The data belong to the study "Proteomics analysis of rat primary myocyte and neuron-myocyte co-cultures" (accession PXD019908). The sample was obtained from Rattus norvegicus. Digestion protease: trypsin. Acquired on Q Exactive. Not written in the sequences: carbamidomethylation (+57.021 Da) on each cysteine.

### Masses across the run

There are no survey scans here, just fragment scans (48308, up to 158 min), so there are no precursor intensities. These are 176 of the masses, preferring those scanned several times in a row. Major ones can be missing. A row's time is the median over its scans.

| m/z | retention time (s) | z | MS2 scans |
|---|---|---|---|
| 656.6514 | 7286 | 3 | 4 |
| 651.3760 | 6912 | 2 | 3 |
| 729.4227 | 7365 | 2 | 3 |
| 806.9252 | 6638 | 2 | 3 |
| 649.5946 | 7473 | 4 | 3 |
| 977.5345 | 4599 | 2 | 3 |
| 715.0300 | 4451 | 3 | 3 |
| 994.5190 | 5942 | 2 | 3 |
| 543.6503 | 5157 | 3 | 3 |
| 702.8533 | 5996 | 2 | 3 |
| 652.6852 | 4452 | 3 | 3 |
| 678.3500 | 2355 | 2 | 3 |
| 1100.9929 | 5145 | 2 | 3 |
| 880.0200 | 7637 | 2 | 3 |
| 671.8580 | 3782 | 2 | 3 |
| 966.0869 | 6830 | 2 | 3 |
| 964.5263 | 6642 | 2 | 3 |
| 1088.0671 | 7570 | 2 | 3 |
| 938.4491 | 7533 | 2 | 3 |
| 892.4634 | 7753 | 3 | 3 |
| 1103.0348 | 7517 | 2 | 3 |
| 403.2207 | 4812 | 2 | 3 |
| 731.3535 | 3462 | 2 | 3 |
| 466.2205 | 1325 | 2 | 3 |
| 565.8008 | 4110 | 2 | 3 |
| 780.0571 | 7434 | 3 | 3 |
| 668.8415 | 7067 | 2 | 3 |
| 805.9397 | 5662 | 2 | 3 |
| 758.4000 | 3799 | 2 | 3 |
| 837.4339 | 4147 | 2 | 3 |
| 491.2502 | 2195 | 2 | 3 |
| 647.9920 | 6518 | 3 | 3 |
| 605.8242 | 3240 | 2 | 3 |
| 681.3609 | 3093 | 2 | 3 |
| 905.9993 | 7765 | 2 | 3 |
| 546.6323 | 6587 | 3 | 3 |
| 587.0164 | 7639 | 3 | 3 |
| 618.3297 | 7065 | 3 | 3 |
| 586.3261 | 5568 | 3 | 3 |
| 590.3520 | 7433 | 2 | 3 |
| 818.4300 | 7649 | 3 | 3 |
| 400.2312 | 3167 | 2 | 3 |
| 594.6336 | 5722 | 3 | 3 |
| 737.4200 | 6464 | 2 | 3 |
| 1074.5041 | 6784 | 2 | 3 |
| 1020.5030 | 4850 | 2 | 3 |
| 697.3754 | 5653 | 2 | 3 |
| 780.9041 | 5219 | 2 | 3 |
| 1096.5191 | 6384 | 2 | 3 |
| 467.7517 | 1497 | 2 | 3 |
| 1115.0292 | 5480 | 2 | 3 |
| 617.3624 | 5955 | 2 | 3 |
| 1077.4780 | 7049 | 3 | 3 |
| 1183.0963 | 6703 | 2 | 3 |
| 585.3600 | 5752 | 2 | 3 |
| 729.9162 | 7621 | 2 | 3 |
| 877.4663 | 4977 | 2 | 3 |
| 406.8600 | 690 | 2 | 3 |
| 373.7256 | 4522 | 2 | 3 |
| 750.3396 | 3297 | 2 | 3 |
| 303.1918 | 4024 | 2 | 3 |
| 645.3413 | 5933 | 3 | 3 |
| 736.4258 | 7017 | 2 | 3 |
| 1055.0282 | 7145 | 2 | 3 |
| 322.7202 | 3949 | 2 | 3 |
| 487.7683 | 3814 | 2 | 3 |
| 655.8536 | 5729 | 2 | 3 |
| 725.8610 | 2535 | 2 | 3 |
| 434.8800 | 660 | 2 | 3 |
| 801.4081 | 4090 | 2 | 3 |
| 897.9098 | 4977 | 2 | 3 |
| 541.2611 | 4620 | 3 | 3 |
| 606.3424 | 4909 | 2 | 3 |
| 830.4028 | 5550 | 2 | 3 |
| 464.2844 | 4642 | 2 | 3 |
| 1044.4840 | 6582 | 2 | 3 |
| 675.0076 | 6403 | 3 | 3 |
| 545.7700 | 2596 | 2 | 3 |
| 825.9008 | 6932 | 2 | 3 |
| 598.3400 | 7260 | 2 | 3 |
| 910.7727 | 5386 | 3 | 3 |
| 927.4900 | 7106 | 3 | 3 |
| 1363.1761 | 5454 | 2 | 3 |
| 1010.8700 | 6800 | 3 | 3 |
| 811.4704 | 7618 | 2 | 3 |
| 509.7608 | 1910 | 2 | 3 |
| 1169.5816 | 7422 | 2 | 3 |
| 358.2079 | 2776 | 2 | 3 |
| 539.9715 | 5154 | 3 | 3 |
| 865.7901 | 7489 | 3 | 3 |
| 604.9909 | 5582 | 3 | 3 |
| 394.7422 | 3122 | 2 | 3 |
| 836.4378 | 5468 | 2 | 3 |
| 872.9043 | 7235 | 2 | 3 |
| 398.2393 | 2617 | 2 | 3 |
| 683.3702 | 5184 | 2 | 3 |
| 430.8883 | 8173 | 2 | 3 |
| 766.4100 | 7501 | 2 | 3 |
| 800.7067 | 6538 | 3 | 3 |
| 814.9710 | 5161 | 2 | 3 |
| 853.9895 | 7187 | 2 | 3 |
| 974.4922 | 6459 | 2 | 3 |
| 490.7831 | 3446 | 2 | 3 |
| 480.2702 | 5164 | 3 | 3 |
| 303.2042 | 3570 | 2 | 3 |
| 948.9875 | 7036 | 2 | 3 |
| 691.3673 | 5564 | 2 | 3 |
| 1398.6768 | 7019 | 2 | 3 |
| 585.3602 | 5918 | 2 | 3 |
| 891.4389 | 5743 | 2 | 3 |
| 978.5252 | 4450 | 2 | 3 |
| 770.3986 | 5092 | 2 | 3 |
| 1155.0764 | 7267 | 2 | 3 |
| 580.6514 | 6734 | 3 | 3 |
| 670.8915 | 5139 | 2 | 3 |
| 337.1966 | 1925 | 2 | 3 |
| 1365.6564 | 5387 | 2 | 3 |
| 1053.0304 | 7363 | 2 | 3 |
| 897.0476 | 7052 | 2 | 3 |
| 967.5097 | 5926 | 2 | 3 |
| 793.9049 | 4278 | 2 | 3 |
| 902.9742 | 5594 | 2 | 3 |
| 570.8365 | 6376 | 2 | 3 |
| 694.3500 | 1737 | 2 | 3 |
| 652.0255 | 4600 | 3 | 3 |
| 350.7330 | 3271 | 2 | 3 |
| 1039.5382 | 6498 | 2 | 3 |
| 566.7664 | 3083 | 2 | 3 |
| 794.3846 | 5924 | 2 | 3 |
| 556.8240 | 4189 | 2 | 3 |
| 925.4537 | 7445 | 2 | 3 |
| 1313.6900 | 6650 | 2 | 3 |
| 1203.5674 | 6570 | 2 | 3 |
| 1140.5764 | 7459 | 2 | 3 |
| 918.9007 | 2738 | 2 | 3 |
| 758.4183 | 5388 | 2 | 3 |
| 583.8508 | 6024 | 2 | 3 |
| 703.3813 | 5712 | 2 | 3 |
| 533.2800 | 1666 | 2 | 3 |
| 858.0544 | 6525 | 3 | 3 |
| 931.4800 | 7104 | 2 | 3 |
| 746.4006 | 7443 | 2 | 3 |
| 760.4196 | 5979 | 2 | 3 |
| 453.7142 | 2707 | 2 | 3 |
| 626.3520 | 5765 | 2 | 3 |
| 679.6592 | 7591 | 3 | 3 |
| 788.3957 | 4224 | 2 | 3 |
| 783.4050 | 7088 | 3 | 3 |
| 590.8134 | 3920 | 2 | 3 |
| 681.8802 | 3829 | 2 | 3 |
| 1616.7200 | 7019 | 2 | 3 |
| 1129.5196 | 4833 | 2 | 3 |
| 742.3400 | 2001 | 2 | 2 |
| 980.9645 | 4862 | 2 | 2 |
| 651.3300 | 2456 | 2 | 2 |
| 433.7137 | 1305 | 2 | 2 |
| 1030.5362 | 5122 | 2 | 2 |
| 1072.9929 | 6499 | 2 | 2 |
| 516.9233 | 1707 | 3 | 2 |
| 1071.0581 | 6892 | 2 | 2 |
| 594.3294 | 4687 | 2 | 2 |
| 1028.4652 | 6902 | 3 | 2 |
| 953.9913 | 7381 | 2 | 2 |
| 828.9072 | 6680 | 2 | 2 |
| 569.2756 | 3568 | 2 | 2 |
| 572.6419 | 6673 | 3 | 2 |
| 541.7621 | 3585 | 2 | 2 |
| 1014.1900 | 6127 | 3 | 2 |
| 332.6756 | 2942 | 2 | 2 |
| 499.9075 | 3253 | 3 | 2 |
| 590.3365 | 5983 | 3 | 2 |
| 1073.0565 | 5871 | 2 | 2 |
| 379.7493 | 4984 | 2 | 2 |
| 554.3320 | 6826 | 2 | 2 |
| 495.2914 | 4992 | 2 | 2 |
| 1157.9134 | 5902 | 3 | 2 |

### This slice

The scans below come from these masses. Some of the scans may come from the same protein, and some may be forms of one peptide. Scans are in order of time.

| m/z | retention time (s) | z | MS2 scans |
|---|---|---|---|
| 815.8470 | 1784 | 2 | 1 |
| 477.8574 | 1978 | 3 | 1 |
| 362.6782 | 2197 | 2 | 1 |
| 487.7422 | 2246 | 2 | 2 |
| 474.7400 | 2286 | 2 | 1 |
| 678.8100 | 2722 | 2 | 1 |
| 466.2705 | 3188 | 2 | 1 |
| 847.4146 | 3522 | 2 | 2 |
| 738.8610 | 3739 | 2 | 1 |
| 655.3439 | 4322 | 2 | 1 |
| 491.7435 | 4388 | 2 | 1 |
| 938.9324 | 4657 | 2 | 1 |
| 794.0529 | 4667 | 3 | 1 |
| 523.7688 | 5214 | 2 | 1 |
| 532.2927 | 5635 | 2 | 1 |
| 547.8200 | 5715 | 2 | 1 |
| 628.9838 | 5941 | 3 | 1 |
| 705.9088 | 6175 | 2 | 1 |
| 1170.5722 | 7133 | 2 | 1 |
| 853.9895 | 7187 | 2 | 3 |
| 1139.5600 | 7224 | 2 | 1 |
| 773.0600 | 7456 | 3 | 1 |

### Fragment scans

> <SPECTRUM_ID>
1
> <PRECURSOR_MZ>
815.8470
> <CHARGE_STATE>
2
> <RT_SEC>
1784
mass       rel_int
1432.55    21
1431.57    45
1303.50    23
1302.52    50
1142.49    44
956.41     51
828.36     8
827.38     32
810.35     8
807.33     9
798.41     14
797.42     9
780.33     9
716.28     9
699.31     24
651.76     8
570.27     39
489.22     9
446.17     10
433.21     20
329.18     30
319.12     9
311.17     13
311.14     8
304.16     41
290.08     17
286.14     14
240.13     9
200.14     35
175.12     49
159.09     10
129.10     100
Explained peaks:
956.41 y7
1302.52 y9
175.12 y1
1431.57 y10
1142.49 y8
304.16 y2
570.27 y4
200.14 b2
827.38 y6
329.18 b3
699.31 y5
433.21 y3
290.08 internal-EC
311.17 b3-H2O
159.09 immonium W
716.28 y10++
489.22 b4
780.33 y11++
807.33 p-NH3++
810.35 y6-NH3
651.76 y9++
Ranking:
1. AKECWEQEHEER (99%)
From: Troponin I, slow skeletal muscle (Tnni1, P13413)

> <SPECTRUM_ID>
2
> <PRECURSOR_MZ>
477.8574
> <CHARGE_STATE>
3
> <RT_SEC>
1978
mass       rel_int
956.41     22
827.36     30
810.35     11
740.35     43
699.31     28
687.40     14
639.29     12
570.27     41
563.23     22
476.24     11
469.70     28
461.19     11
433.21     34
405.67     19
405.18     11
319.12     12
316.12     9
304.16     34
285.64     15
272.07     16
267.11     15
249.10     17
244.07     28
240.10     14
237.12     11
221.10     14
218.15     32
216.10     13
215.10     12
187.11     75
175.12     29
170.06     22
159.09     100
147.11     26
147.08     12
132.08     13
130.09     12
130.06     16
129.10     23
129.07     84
Relative to scan 1, the neutral mass is about 199.13 Da lighter. Shared peaks include that scan's y1, y2, y3, y4, y5 and y7.
Explained peaks:
159.09 immonium W
570.27 y4
304.16 y2
433.21 y3
827.36 y6
175.12 y1
469.70 y7-H2O++
699.31 y5
563.23 y8-NH3++
956.41 y7
405.67 y6-NH3++
249.10 internal-EH-H2O
272.07 b2-H2O
285.64 y4++
267.11 internal-EH
405.18 y6-H2O++
810.35 y6-NH3
Ranking:
1. ECWEQEHEER (99%)
From: Troponin I, slow skeletal muscle (Tnni1, P13413)

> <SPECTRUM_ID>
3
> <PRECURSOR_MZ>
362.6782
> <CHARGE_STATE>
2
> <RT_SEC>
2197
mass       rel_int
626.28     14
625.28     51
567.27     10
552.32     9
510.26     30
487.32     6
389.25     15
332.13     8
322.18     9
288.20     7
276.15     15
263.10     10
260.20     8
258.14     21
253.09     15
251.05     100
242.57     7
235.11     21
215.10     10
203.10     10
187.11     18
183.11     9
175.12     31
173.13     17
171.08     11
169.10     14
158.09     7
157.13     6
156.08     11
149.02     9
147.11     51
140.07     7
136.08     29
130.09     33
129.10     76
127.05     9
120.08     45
Explained peaks: none
Ranking: unidentified

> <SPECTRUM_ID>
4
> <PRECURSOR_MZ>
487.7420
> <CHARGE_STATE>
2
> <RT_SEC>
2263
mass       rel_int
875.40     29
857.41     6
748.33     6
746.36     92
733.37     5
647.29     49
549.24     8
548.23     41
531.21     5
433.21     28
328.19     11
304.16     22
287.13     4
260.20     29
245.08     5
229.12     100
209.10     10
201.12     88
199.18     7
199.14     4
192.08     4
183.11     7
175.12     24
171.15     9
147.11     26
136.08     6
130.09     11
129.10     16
Explained peaks:
229.12 b2
746.36 y6
201.12 a2
647.29 y5
548.23 y4
875.40 y7
433.21 y3
175.12 y1
304.16 y2
328.19 b3
171.15 internal-VV-CO
245.08 internal-DE
287.13 y2-NH3
199.14 internal-VV
Ranking:
1. VEVVDEER (99%)
From: Troponin I, slow skeletal muscle (Tnni1, P13413)

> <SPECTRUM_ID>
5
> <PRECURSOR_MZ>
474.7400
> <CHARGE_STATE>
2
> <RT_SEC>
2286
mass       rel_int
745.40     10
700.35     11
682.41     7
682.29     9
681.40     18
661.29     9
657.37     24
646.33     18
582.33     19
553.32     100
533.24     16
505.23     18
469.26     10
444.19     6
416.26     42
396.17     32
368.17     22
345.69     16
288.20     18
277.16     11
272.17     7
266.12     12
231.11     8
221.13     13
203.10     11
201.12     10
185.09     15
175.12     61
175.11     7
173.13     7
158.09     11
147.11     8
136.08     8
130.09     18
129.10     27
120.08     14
Explained peaks:
553.32 y4
175.12 y1
416.26 y3
396.17 b3
368.17 a3
288.20 y2
345.69 y5++
120.08 immonium F
266.12 internal-HQ
277.16 y4++
158.09 y1-NH3
661.29 b5
231.11 a2
Ranking:
1. (-17.03)-QFHHQLR (90%)
From: Eukaryotic translation initiation factor 3 subunit C (Eif3c, B5DFC8)

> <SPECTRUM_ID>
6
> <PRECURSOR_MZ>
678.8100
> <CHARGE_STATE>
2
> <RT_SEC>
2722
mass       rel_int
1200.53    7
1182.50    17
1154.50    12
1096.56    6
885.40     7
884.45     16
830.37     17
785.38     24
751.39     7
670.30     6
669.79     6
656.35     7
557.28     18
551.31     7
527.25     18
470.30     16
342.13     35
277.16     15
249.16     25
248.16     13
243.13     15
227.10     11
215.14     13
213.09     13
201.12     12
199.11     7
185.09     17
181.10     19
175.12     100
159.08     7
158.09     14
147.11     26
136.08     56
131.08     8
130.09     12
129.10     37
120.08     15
Explained peaks:
175.12 y1
342.13 b3
785.38 y7
557.28 y5
1182.50 b11
185.09 a2
884.45 y8
158.09 y1-NH3
213.09 b2
227.10 internal-PE
131.08 internal-AS-CO
199.11 internal-PE-CO
159.08 internal-AS
656.35 y6
670.30 p-NH3++
Ranking:
1. DPEMVEVHASSR (99%)
From: A-kinase anchor protein 13 (Akap13, F1M3G7)

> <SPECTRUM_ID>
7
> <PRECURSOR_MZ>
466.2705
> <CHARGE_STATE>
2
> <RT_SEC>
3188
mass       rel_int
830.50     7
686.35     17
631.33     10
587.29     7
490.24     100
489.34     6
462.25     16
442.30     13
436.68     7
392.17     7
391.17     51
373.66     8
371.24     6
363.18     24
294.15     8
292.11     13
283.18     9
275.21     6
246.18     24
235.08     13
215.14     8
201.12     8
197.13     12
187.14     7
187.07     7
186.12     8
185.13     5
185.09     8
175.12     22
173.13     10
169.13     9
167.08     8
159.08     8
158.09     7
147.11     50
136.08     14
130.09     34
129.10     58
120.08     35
Explained peaks:
490.24 b5
129.10 y1-H2O
391.17 b4
147.11 y1
130.09 y1-NH3
363.18 a4
246.18 y2
462.25 a5
292.11 b3
235.08 b2
442.30 y4
197.13 internal-VP
169.13 internal-VP-CO
294.15 b6++
Ranking:
1. HN(-17.03)GVVPVVK (75%)
From: Leucine--tRNA ligase, cytoplasmic (Lars1, Q5PPJ6), if the peptide is right

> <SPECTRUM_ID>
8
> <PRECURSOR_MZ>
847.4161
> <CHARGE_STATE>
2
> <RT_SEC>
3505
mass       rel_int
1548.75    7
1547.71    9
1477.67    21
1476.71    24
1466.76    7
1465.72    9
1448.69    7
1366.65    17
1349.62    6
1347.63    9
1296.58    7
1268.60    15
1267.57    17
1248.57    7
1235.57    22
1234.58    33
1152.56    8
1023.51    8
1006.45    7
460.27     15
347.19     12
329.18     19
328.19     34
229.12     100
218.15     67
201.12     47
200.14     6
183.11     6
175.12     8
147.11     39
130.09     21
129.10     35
Against scan 4, this peptide measures about 719.35 Da heavier. Recurring here: that scan's b2 and b3. Moved by the same mass: that scan's y2 to 1023.51 (y8 here), y3 to 1152.56 (y9 here), y4 to 1267.57 (y10 here), y5 to 1366.65 (y11 here), y6 to 1465.72 (y12 here).
Explained peaks:
229.12 b2
218.15 y2
201.12 a2
147.11 y1
129.10 y1-H2O
328.19 b3
1234.58 b10
1476.71 b12
130.09 y1-NH3
329.18 y3-H2O
1366.65 y11
1267.57 y10
460.27 y4
347.19 y3
1547.71 b13
1347.63 b11
1465.72 y12
1152.56 y9
1023.51 y8
1448.69 y12-NH3
200.14 y2-H2O
1349.62 y11-NH3
Ranking:
1. VEVVDEERYDIEAK (99%)
From: Troponin I, slow skeletal muscle (Tnni1, P13413)

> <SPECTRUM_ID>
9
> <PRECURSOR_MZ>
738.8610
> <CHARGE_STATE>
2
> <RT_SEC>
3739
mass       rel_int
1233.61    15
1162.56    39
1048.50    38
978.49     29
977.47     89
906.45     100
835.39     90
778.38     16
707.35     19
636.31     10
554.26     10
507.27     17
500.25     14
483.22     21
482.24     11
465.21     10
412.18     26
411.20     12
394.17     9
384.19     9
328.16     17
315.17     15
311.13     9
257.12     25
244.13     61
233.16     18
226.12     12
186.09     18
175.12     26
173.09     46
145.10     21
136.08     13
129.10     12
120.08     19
Explained peaks:
906.45 y9
835.39 y8
977.47 y10
244.13 b3
173.09 b2
1162.56 y12
1048.50 y11
175.12 y1
412.18 b5-NH3
257.12 internal-AAN
483.22 b6-NH3
145.10 a2
707.35 y6
120.08 immonium F
186.09 internal-AN
328.16 internal-AAAN
507.27 y4
778.38 y7
1233.61 y13
315.17 b4
500.25 b6
411.20 b5-H2O
226.12 b3-H2O
482.24 b6-H2O
554.26 b7-NH3
636.31 y5
Ranking:
1. TAAANAAAGAAENAFR (99%)
From: Secretory carrier-associated membrane protein (Scamp3, E9PTW1)

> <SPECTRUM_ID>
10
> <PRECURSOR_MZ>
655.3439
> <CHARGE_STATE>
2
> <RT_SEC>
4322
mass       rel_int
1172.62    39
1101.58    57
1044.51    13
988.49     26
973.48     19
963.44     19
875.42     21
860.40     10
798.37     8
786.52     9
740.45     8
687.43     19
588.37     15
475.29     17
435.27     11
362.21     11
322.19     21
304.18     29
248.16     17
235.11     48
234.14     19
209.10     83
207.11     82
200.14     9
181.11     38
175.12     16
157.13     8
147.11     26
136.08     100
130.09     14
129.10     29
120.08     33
Explained peaks:
136.08 immonium Y
207.11 a2
235.11 b2
129.10 y1-H2O
147.11 y1
687.43 y6
234.14 y2
475.29 y4
588.37 y5
130.09 y1-NH3
362.21 y3
786.52 y7
Ranking:
1. AYECVVLLQSK (99%)
From: Arginine--tRNA ligase, cytoplasmic (Rars1, P40329)

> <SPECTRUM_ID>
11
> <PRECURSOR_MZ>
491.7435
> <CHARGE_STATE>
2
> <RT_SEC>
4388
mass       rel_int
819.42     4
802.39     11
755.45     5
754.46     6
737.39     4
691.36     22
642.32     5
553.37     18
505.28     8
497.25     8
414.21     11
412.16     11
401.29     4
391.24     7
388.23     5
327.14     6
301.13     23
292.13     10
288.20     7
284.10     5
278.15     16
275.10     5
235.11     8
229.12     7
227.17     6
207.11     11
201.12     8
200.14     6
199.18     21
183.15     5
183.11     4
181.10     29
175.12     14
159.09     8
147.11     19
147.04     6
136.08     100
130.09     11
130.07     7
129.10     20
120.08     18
Explained peaks:
136.08 immonium Y
301.13 internal-WN
691.36 y5
129.10 y1-H2O
147.11 y1
278.15 y2
414.21 internal-WNI
802.39 y6-NH3
130.09 y1-NH3
292.13 b2
159.09 immonium W
505.28 y4
391.24 y3
275.10 b2-NH3
819.42 y6
Ranking:
1. YQWNIMK (99%)
From: Leucine--tRNA ligase, cytoplasmic (Lars1, Q5PPJ6)

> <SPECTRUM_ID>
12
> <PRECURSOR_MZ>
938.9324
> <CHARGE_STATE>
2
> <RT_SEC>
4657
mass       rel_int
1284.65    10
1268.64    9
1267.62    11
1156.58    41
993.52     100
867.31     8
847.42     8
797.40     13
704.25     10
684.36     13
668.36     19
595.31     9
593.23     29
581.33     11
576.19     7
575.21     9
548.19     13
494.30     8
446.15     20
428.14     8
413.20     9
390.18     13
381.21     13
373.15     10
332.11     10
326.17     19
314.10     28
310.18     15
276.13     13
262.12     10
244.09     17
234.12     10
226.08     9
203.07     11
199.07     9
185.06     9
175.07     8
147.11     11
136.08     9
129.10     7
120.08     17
Explained peaks:
993.52 y9
1156.58 y10
593.23 b5
314.10 b3-H2O
446.15 b4
668.36 y6
326.17 internal-PVE
244.09 internal-EN
120.08 immonium F
310.18 y2
797.40 y7
381.21 y3
276.13 internal-FQ
390.18 internal-NFQ
147.11 y1
1267.62 y11-NH3
581.33 y5
203.07 b2
332.11 b3
704.25 b6-NH3
1284.65 y11
185.06 b2-H2O
413.20 internal-PVES
136.08 immonium Y
575.21 b5-H2O
226.08 internal-EN-H2O
428.14 b4-H2O
175.07 a2
494.30 y4
867.31 b7-NH3
576.19 b5-NH3
129.10 y1-H2O
Ranking:
1. DSENFQYPVESSLAYK (99%)
From: NAD(P)H dehydrogenase [quinone] 1 (Nqo1, P05982)

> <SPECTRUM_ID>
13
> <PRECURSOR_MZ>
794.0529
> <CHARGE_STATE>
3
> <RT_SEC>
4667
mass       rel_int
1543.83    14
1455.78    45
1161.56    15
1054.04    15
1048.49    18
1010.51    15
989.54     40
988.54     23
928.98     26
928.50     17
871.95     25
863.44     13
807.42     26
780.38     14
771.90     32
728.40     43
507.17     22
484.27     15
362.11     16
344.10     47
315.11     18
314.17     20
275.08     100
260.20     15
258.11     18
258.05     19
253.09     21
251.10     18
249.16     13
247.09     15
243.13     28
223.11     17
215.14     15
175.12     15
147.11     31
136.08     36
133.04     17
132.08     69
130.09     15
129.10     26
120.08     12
Explained peaks:
275.08 b2
344.10 b3-H2O
1455.78 y12
728.40 y12++
136.08 immonium Y
771.90 y13++
147.11 y1
243.13 internal-LE
807.42 y14++
129.10 y1-H2O
871.95 y15++
507.17 b4-H2O
314.17 internal-LEA
258.05 b2-NH3
251.10 internal-SY
258.11 internal-EQ
928.50 y16++
223.11 internal-SY-CO
133.04 immonium C(cam)
362.11 b3
260.20 y2
247.09 a2
130.09 y1-NH3
215.14 internal-LE-CO
484.27 internal-LEQL
863.44 y15-NH3++
Ranking:
1. NCSYLEASPSLEQLREENLK (90%)
From: Arginine--tRNA ligase, cytoplasmic (Rars1, P40329)

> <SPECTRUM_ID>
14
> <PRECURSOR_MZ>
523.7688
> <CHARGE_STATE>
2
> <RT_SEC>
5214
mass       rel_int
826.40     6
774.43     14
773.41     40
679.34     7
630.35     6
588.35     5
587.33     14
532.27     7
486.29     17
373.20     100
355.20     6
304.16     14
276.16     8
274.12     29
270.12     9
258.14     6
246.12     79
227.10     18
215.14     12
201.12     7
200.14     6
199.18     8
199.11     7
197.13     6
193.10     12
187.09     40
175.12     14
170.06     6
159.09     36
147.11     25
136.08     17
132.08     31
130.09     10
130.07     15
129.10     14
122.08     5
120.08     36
Explained peaks:
373.20 y3
246.12 a2
773.41 y6
159.09 immonium W
274.12 b2
147.11 y1
227.10 internal-PE
486.29 y4
129.10 y1-H2O
587.33 y5
215.14 internal-TL
130.09 y1-NH3
276.16 y2
199.11 internal-PE-CO
258.14 y2-H2O
197.13 internal-TL-H2O
355.20 y3-H2O
Ranking:
1. SWWTLPEK (99%)
From: Epithelial membrane protein 3 (Emp3, Q9QYW5)

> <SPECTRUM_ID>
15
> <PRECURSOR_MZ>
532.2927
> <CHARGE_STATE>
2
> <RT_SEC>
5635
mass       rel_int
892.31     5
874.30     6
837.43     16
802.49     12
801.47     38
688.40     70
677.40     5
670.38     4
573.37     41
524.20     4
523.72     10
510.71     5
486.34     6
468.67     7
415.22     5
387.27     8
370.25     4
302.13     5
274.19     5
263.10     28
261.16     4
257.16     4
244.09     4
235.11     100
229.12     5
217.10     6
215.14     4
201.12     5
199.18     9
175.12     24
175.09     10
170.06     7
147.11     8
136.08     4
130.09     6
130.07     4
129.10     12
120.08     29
Explained peaks:
235.11 a2
688.40 y6
573.37 y5
801.47 y7
120.08 immonium F
263.10 b2
175.12 y1
387.27 y3
486.34 y4
201.12 internal-ID-CO
274.19 y2
302.13 internal-DSV
415.22 internal-IDSV
229.12 internal-ID
370.25 y3-NH3
670.38 y6-H2O
257.16 y2-NH3
261.16 internal-FI
Ranking:
1. DFIDSVLVR (99%)
From: Target of myb1 like 2 membrane trafficking protein (Tom1l2, A0A8I5ZP70)

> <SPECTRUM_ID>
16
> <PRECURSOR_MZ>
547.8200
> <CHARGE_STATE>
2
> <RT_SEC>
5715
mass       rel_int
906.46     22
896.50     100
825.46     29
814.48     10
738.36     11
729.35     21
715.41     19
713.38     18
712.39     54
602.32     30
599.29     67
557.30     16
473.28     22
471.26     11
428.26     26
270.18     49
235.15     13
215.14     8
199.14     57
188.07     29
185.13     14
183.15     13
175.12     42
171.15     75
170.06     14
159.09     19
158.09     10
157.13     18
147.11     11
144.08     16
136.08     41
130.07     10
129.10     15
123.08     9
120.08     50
Explained peaks:
896.50 y8
171.15 a2
599.29 y5
199.14 b2
120.08 immonium F
270.18 b3
175.12 y1
136.08 immonium Y
825.46 y7
157.13 internal-AL-CO
185.13 internal-AL
158.09 y1-NH3
Ranking:
1. VVALLGFGYR (99%)
From: Bcl-2 homologous antagonist/killer (Bak1, A6JJK6)

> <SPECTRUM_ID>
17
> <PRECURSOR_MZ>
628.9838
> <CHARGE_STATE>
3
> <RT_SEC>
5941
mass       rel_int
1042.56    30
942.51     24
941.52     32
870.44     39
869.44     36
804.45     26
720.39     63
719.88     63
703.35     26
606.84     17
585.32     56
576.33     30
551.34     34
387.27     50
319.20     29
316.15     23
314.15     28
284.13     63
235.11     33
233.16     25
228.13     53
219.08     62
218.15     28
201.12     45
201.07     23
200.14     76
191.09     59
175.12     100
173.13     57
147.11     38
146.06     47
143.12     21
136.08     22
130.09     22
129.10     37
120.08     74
Explained peaks:
200.14 y2-H2O
284.13 internal-DPA
719.88 y14++
219.08 b2
191.09 a2
201.12 y2-NH3
147.11 y1
129.10 y1-H2O
941.52 y9
576.33 y6
1042.56 y10
319.20 y3
218.15 y2
314.15 b3-H2O
804.45 y8
201.07 b2-H2O
130.09 y1-NH3
Ranking:
1. MSLDPADLTHDISGLTAK (99%)
From: Neudesin (Nenf, Q6IUR5)

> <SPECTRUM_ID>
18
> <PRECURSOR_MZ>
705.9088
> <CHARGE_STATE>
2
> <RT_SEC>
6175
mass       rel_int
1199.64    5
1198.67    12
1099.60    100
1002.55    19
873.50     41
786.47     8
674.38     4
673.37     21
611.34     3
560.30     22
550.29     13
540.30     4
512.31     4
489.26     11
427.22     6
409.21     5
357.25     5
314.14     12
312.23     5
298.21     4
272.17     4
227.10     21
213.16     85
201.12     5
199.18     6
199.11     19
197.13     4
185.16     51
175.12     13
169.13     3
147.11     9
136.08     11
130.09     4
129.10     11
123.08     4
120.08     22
Explained peaks:
1099.60 y9
213.16 b2
185.16 a2
873.50 y7
560.30 y4
673.37 y5
227.10 internal-PE
199.11 internal-PE-CO
1002.55 y8
550.29 y9++
175.12 y1
1198.67 y10
314.14 internal-PES
489.26 y3
786.47 y6
427.22 internal-PESL
201.12 internal-SL
312.23 b3
540.30 internal-PESLL
298.21 internal-LLA
197.13 internal-VP
611.34 internal-PESLLA
169.13 internal-VP-CO
Ranking:
1. LVVPESLLAWQR (99%)
From: Phospholipase B-like 1 (Plbd1, Q5U2V4)

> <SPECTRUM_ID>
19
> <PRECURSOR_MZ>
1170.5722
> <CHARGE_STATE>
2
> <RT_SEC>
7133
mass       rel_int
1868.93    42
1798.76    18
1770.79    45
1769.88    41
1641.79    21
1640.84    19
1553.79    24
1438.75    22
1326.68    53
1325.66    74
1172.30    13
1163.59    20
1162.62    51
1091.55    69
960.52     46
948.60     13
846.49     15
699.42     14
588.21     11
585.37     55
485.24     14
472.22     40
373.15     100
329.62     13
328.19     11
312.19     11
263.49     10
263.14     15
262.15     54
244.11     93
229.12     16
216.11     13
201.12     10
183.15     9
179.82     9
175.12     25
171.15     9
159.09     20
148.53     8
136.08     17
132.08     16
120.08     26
Explained peaks:
373.15 b3
244.11 b2
1325.66 y11
1091.55 y9
585.37 y5
262.15 y2
1162.62 y10
960.52 y8
1868.93 y16
1769.88 y15
472.22 b4
120.08 immonium F
175.12 y1
1553.79 y13
1438.75 y12
159.09 immonium W
136.08 immonium Y
229.12 internal-EV
846.49 y7
699.42 y6
216.11 a2
328.19 internal-EVV
201.12 internal-IS
Ranking:
1. GWEVVESDLYAMNFNPLISR (99%)
From: NAD(P)H dehydrogenase [quinone] 1 (Nqo1, P05982)

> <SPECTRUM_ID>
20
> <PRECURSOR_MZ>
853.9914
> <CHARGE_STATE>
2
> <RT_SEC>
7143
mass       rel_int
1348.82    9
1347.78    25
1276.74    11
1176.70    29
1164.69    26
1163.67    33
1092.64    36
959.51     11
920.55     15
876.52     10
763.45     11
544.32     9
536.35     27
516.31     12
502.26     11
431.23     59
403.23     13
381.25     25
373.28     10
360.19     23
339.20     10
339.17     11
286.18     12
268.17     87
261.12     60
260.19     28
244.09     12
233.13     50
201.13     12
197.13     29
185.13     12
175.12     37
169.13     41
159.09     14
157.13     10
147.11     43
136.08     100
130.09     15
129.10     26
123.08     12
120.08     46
Explained peaks:
136.08 immonium Y
268.17 internal-PVA
261.12 b2
431.23 b4
233.13 a2
147.11 y1
169.13 internal-PV-CO
1092.64 y10
1163.67 y11
197.13 internal-PV
260.19 y2
536.35 y4
129.10 y1-H2O
1347.78 y13
381.25 internal-PVAI
360.19 b3
130.09 y1-NH3
920.55 y8
403.23 a4
185.13 internal-AI
286.18 internal-IAT
244.09 internal-AGD
763.45 y15-H2O++
1276.74 y12
157.13 internal-AI-CO
373.28 y3
544.32 b5
Ranking:
1. YPVAIATAGDLVYLLK (99%)
From: F-box/WD repeat-containing protein 8 (Fbxw8, P0DL28)

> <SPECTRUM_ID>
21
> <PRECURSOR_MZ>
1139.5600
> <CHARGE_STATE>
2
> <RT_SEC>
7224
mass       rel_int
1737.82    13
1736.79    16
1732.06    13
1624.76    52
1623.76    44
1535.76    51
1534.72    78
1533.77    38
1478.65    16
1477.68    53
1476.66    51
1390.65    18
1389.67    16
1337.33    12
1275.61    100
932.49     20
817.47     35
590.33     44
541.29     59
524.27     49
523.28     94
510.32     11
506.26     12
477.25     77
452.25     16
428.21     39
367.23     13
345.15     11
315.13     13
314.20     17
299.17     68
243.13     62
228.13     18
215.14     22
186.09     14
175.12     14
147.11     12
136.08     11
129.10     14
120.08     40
Explained peaks:
1275.61 y11
523.28 b5-H2O
477.25 y4
243.13 b2
541.29 b5
1477.68 y13
1624.76 y14
524.27 b5-NH3
590.33 y5
120.08 immonium F
817.47 y7
215.14 a2
932.49 y8
1390.65 y12
228.13 internal-LN
452.25 b4-H2O
186.09 internal-NA
129.10 y1-H2O
1737.82 y15
147.11 y1
Ranking:
1. ELLNALFSN(+0.98)PMDDNLICAVK (95%)
From: Polyadenylate-binding protein-interacting protein 1 (Paip1, A0A0G2JVP5)

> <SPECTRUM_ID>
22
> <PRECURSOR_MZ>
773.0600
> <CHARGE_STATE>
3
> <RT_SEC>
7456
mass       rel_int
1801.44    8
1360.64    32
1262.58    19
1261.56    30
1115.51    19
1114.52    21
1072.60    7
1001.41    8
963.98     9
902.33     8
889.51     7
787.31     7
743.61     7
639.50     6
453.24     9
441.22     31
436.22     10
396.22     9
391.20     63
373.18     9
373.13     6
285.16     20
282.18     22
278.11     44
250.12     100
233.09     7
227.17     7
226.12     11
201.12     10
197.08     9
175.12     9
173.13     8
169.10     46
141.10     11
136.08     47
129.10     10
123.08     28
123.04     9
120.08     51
Explained peaks: none
Ranking: unassigned

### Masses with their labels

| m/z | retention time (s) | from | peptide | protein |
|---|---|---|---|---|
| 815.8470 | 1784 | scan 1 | AKECWEQEHEER | Tnni1 |
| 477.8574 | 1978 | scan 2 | ECWEQEHEER | Tnni1 |
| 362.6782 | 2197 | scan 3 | no label | - |
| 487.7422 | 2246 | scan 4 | VEVVDEER | Tnni1 |
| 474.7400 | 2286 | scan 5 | (-17.03)-QFHHQLR | Eif3c |
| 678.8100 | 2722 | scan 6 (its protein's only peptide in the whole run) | DPEMVEVHASSR | Akap13 (rests on one peptide) |
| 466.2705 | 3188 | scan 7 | HN(-17.03)GVVPVVK (uncertain) | Lars1, if the peptide is right |
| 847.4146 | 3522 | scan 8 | VEVVDEERYDIEAK | Tnni1 |
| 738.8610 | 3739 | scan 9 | TAAANAAAGAAENAFR | Scamp3 |
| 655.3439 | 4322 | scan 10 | AYECVVLLQSK | Rars1 |
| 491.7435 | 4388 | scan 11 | YQWNIMK | Lars1 |
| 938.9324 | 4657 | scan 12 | DSENFQYPVESSLAYK | Nqo1 |
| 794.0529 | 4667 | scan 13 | NCSYLEASPSLEQLREENLK | Rars1 |
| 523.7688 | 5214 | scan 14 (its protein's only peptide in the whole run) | SWWTLPEK | Emp3 (rests on one peptide) |
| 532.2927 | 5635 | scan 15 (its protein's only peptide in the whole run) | DFIDSVLVR | Tom1l2 (rests on one peptide) |
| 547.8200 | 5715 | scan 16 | VVALLGFGYR | Bak1 |
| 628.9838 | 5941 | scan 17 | MSLDPADLTHDISGLTAK | Nenf |
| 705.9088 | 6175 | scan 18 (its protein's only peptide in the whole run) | LVVPESLLAWQR | Plbd1 (rests on one peptide) |
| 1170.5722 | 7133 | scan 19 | GWEVVESDLYAMNFNPLISR | Nqo1 |
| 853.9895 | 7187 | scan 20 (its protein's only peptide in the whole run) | YPVAIATAGDLVYLLK | Fbxw8 (rests on one peptide) |
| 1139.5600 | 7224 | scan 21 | ELLNALFSN(+0.98)PMDDNLICAVK | Paip1 |
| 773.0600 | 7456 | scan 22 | no label | - |

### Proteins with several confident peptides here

- Scans 1, 2, 4 and 8: 4 peptides of Troponin I, slow skeletal muscle (Tnni1, P13413). These scans cover residues 26-37 and 73-86 of its 187 residues.
- Scans 10 and 13: 2 peptides of Arginine--tRNA ligase, cytoplasmic (Rars1, P40329). These scans cover residues 31-50 and 290-300 of its 660 residues.
- Scans 12 and 19: 2 peptides of NAD(P)H dehydrogenase [quinone] 1 (Nqo1, P05982). These scans cover residues 34-53 and 62-77 of its 274 residues.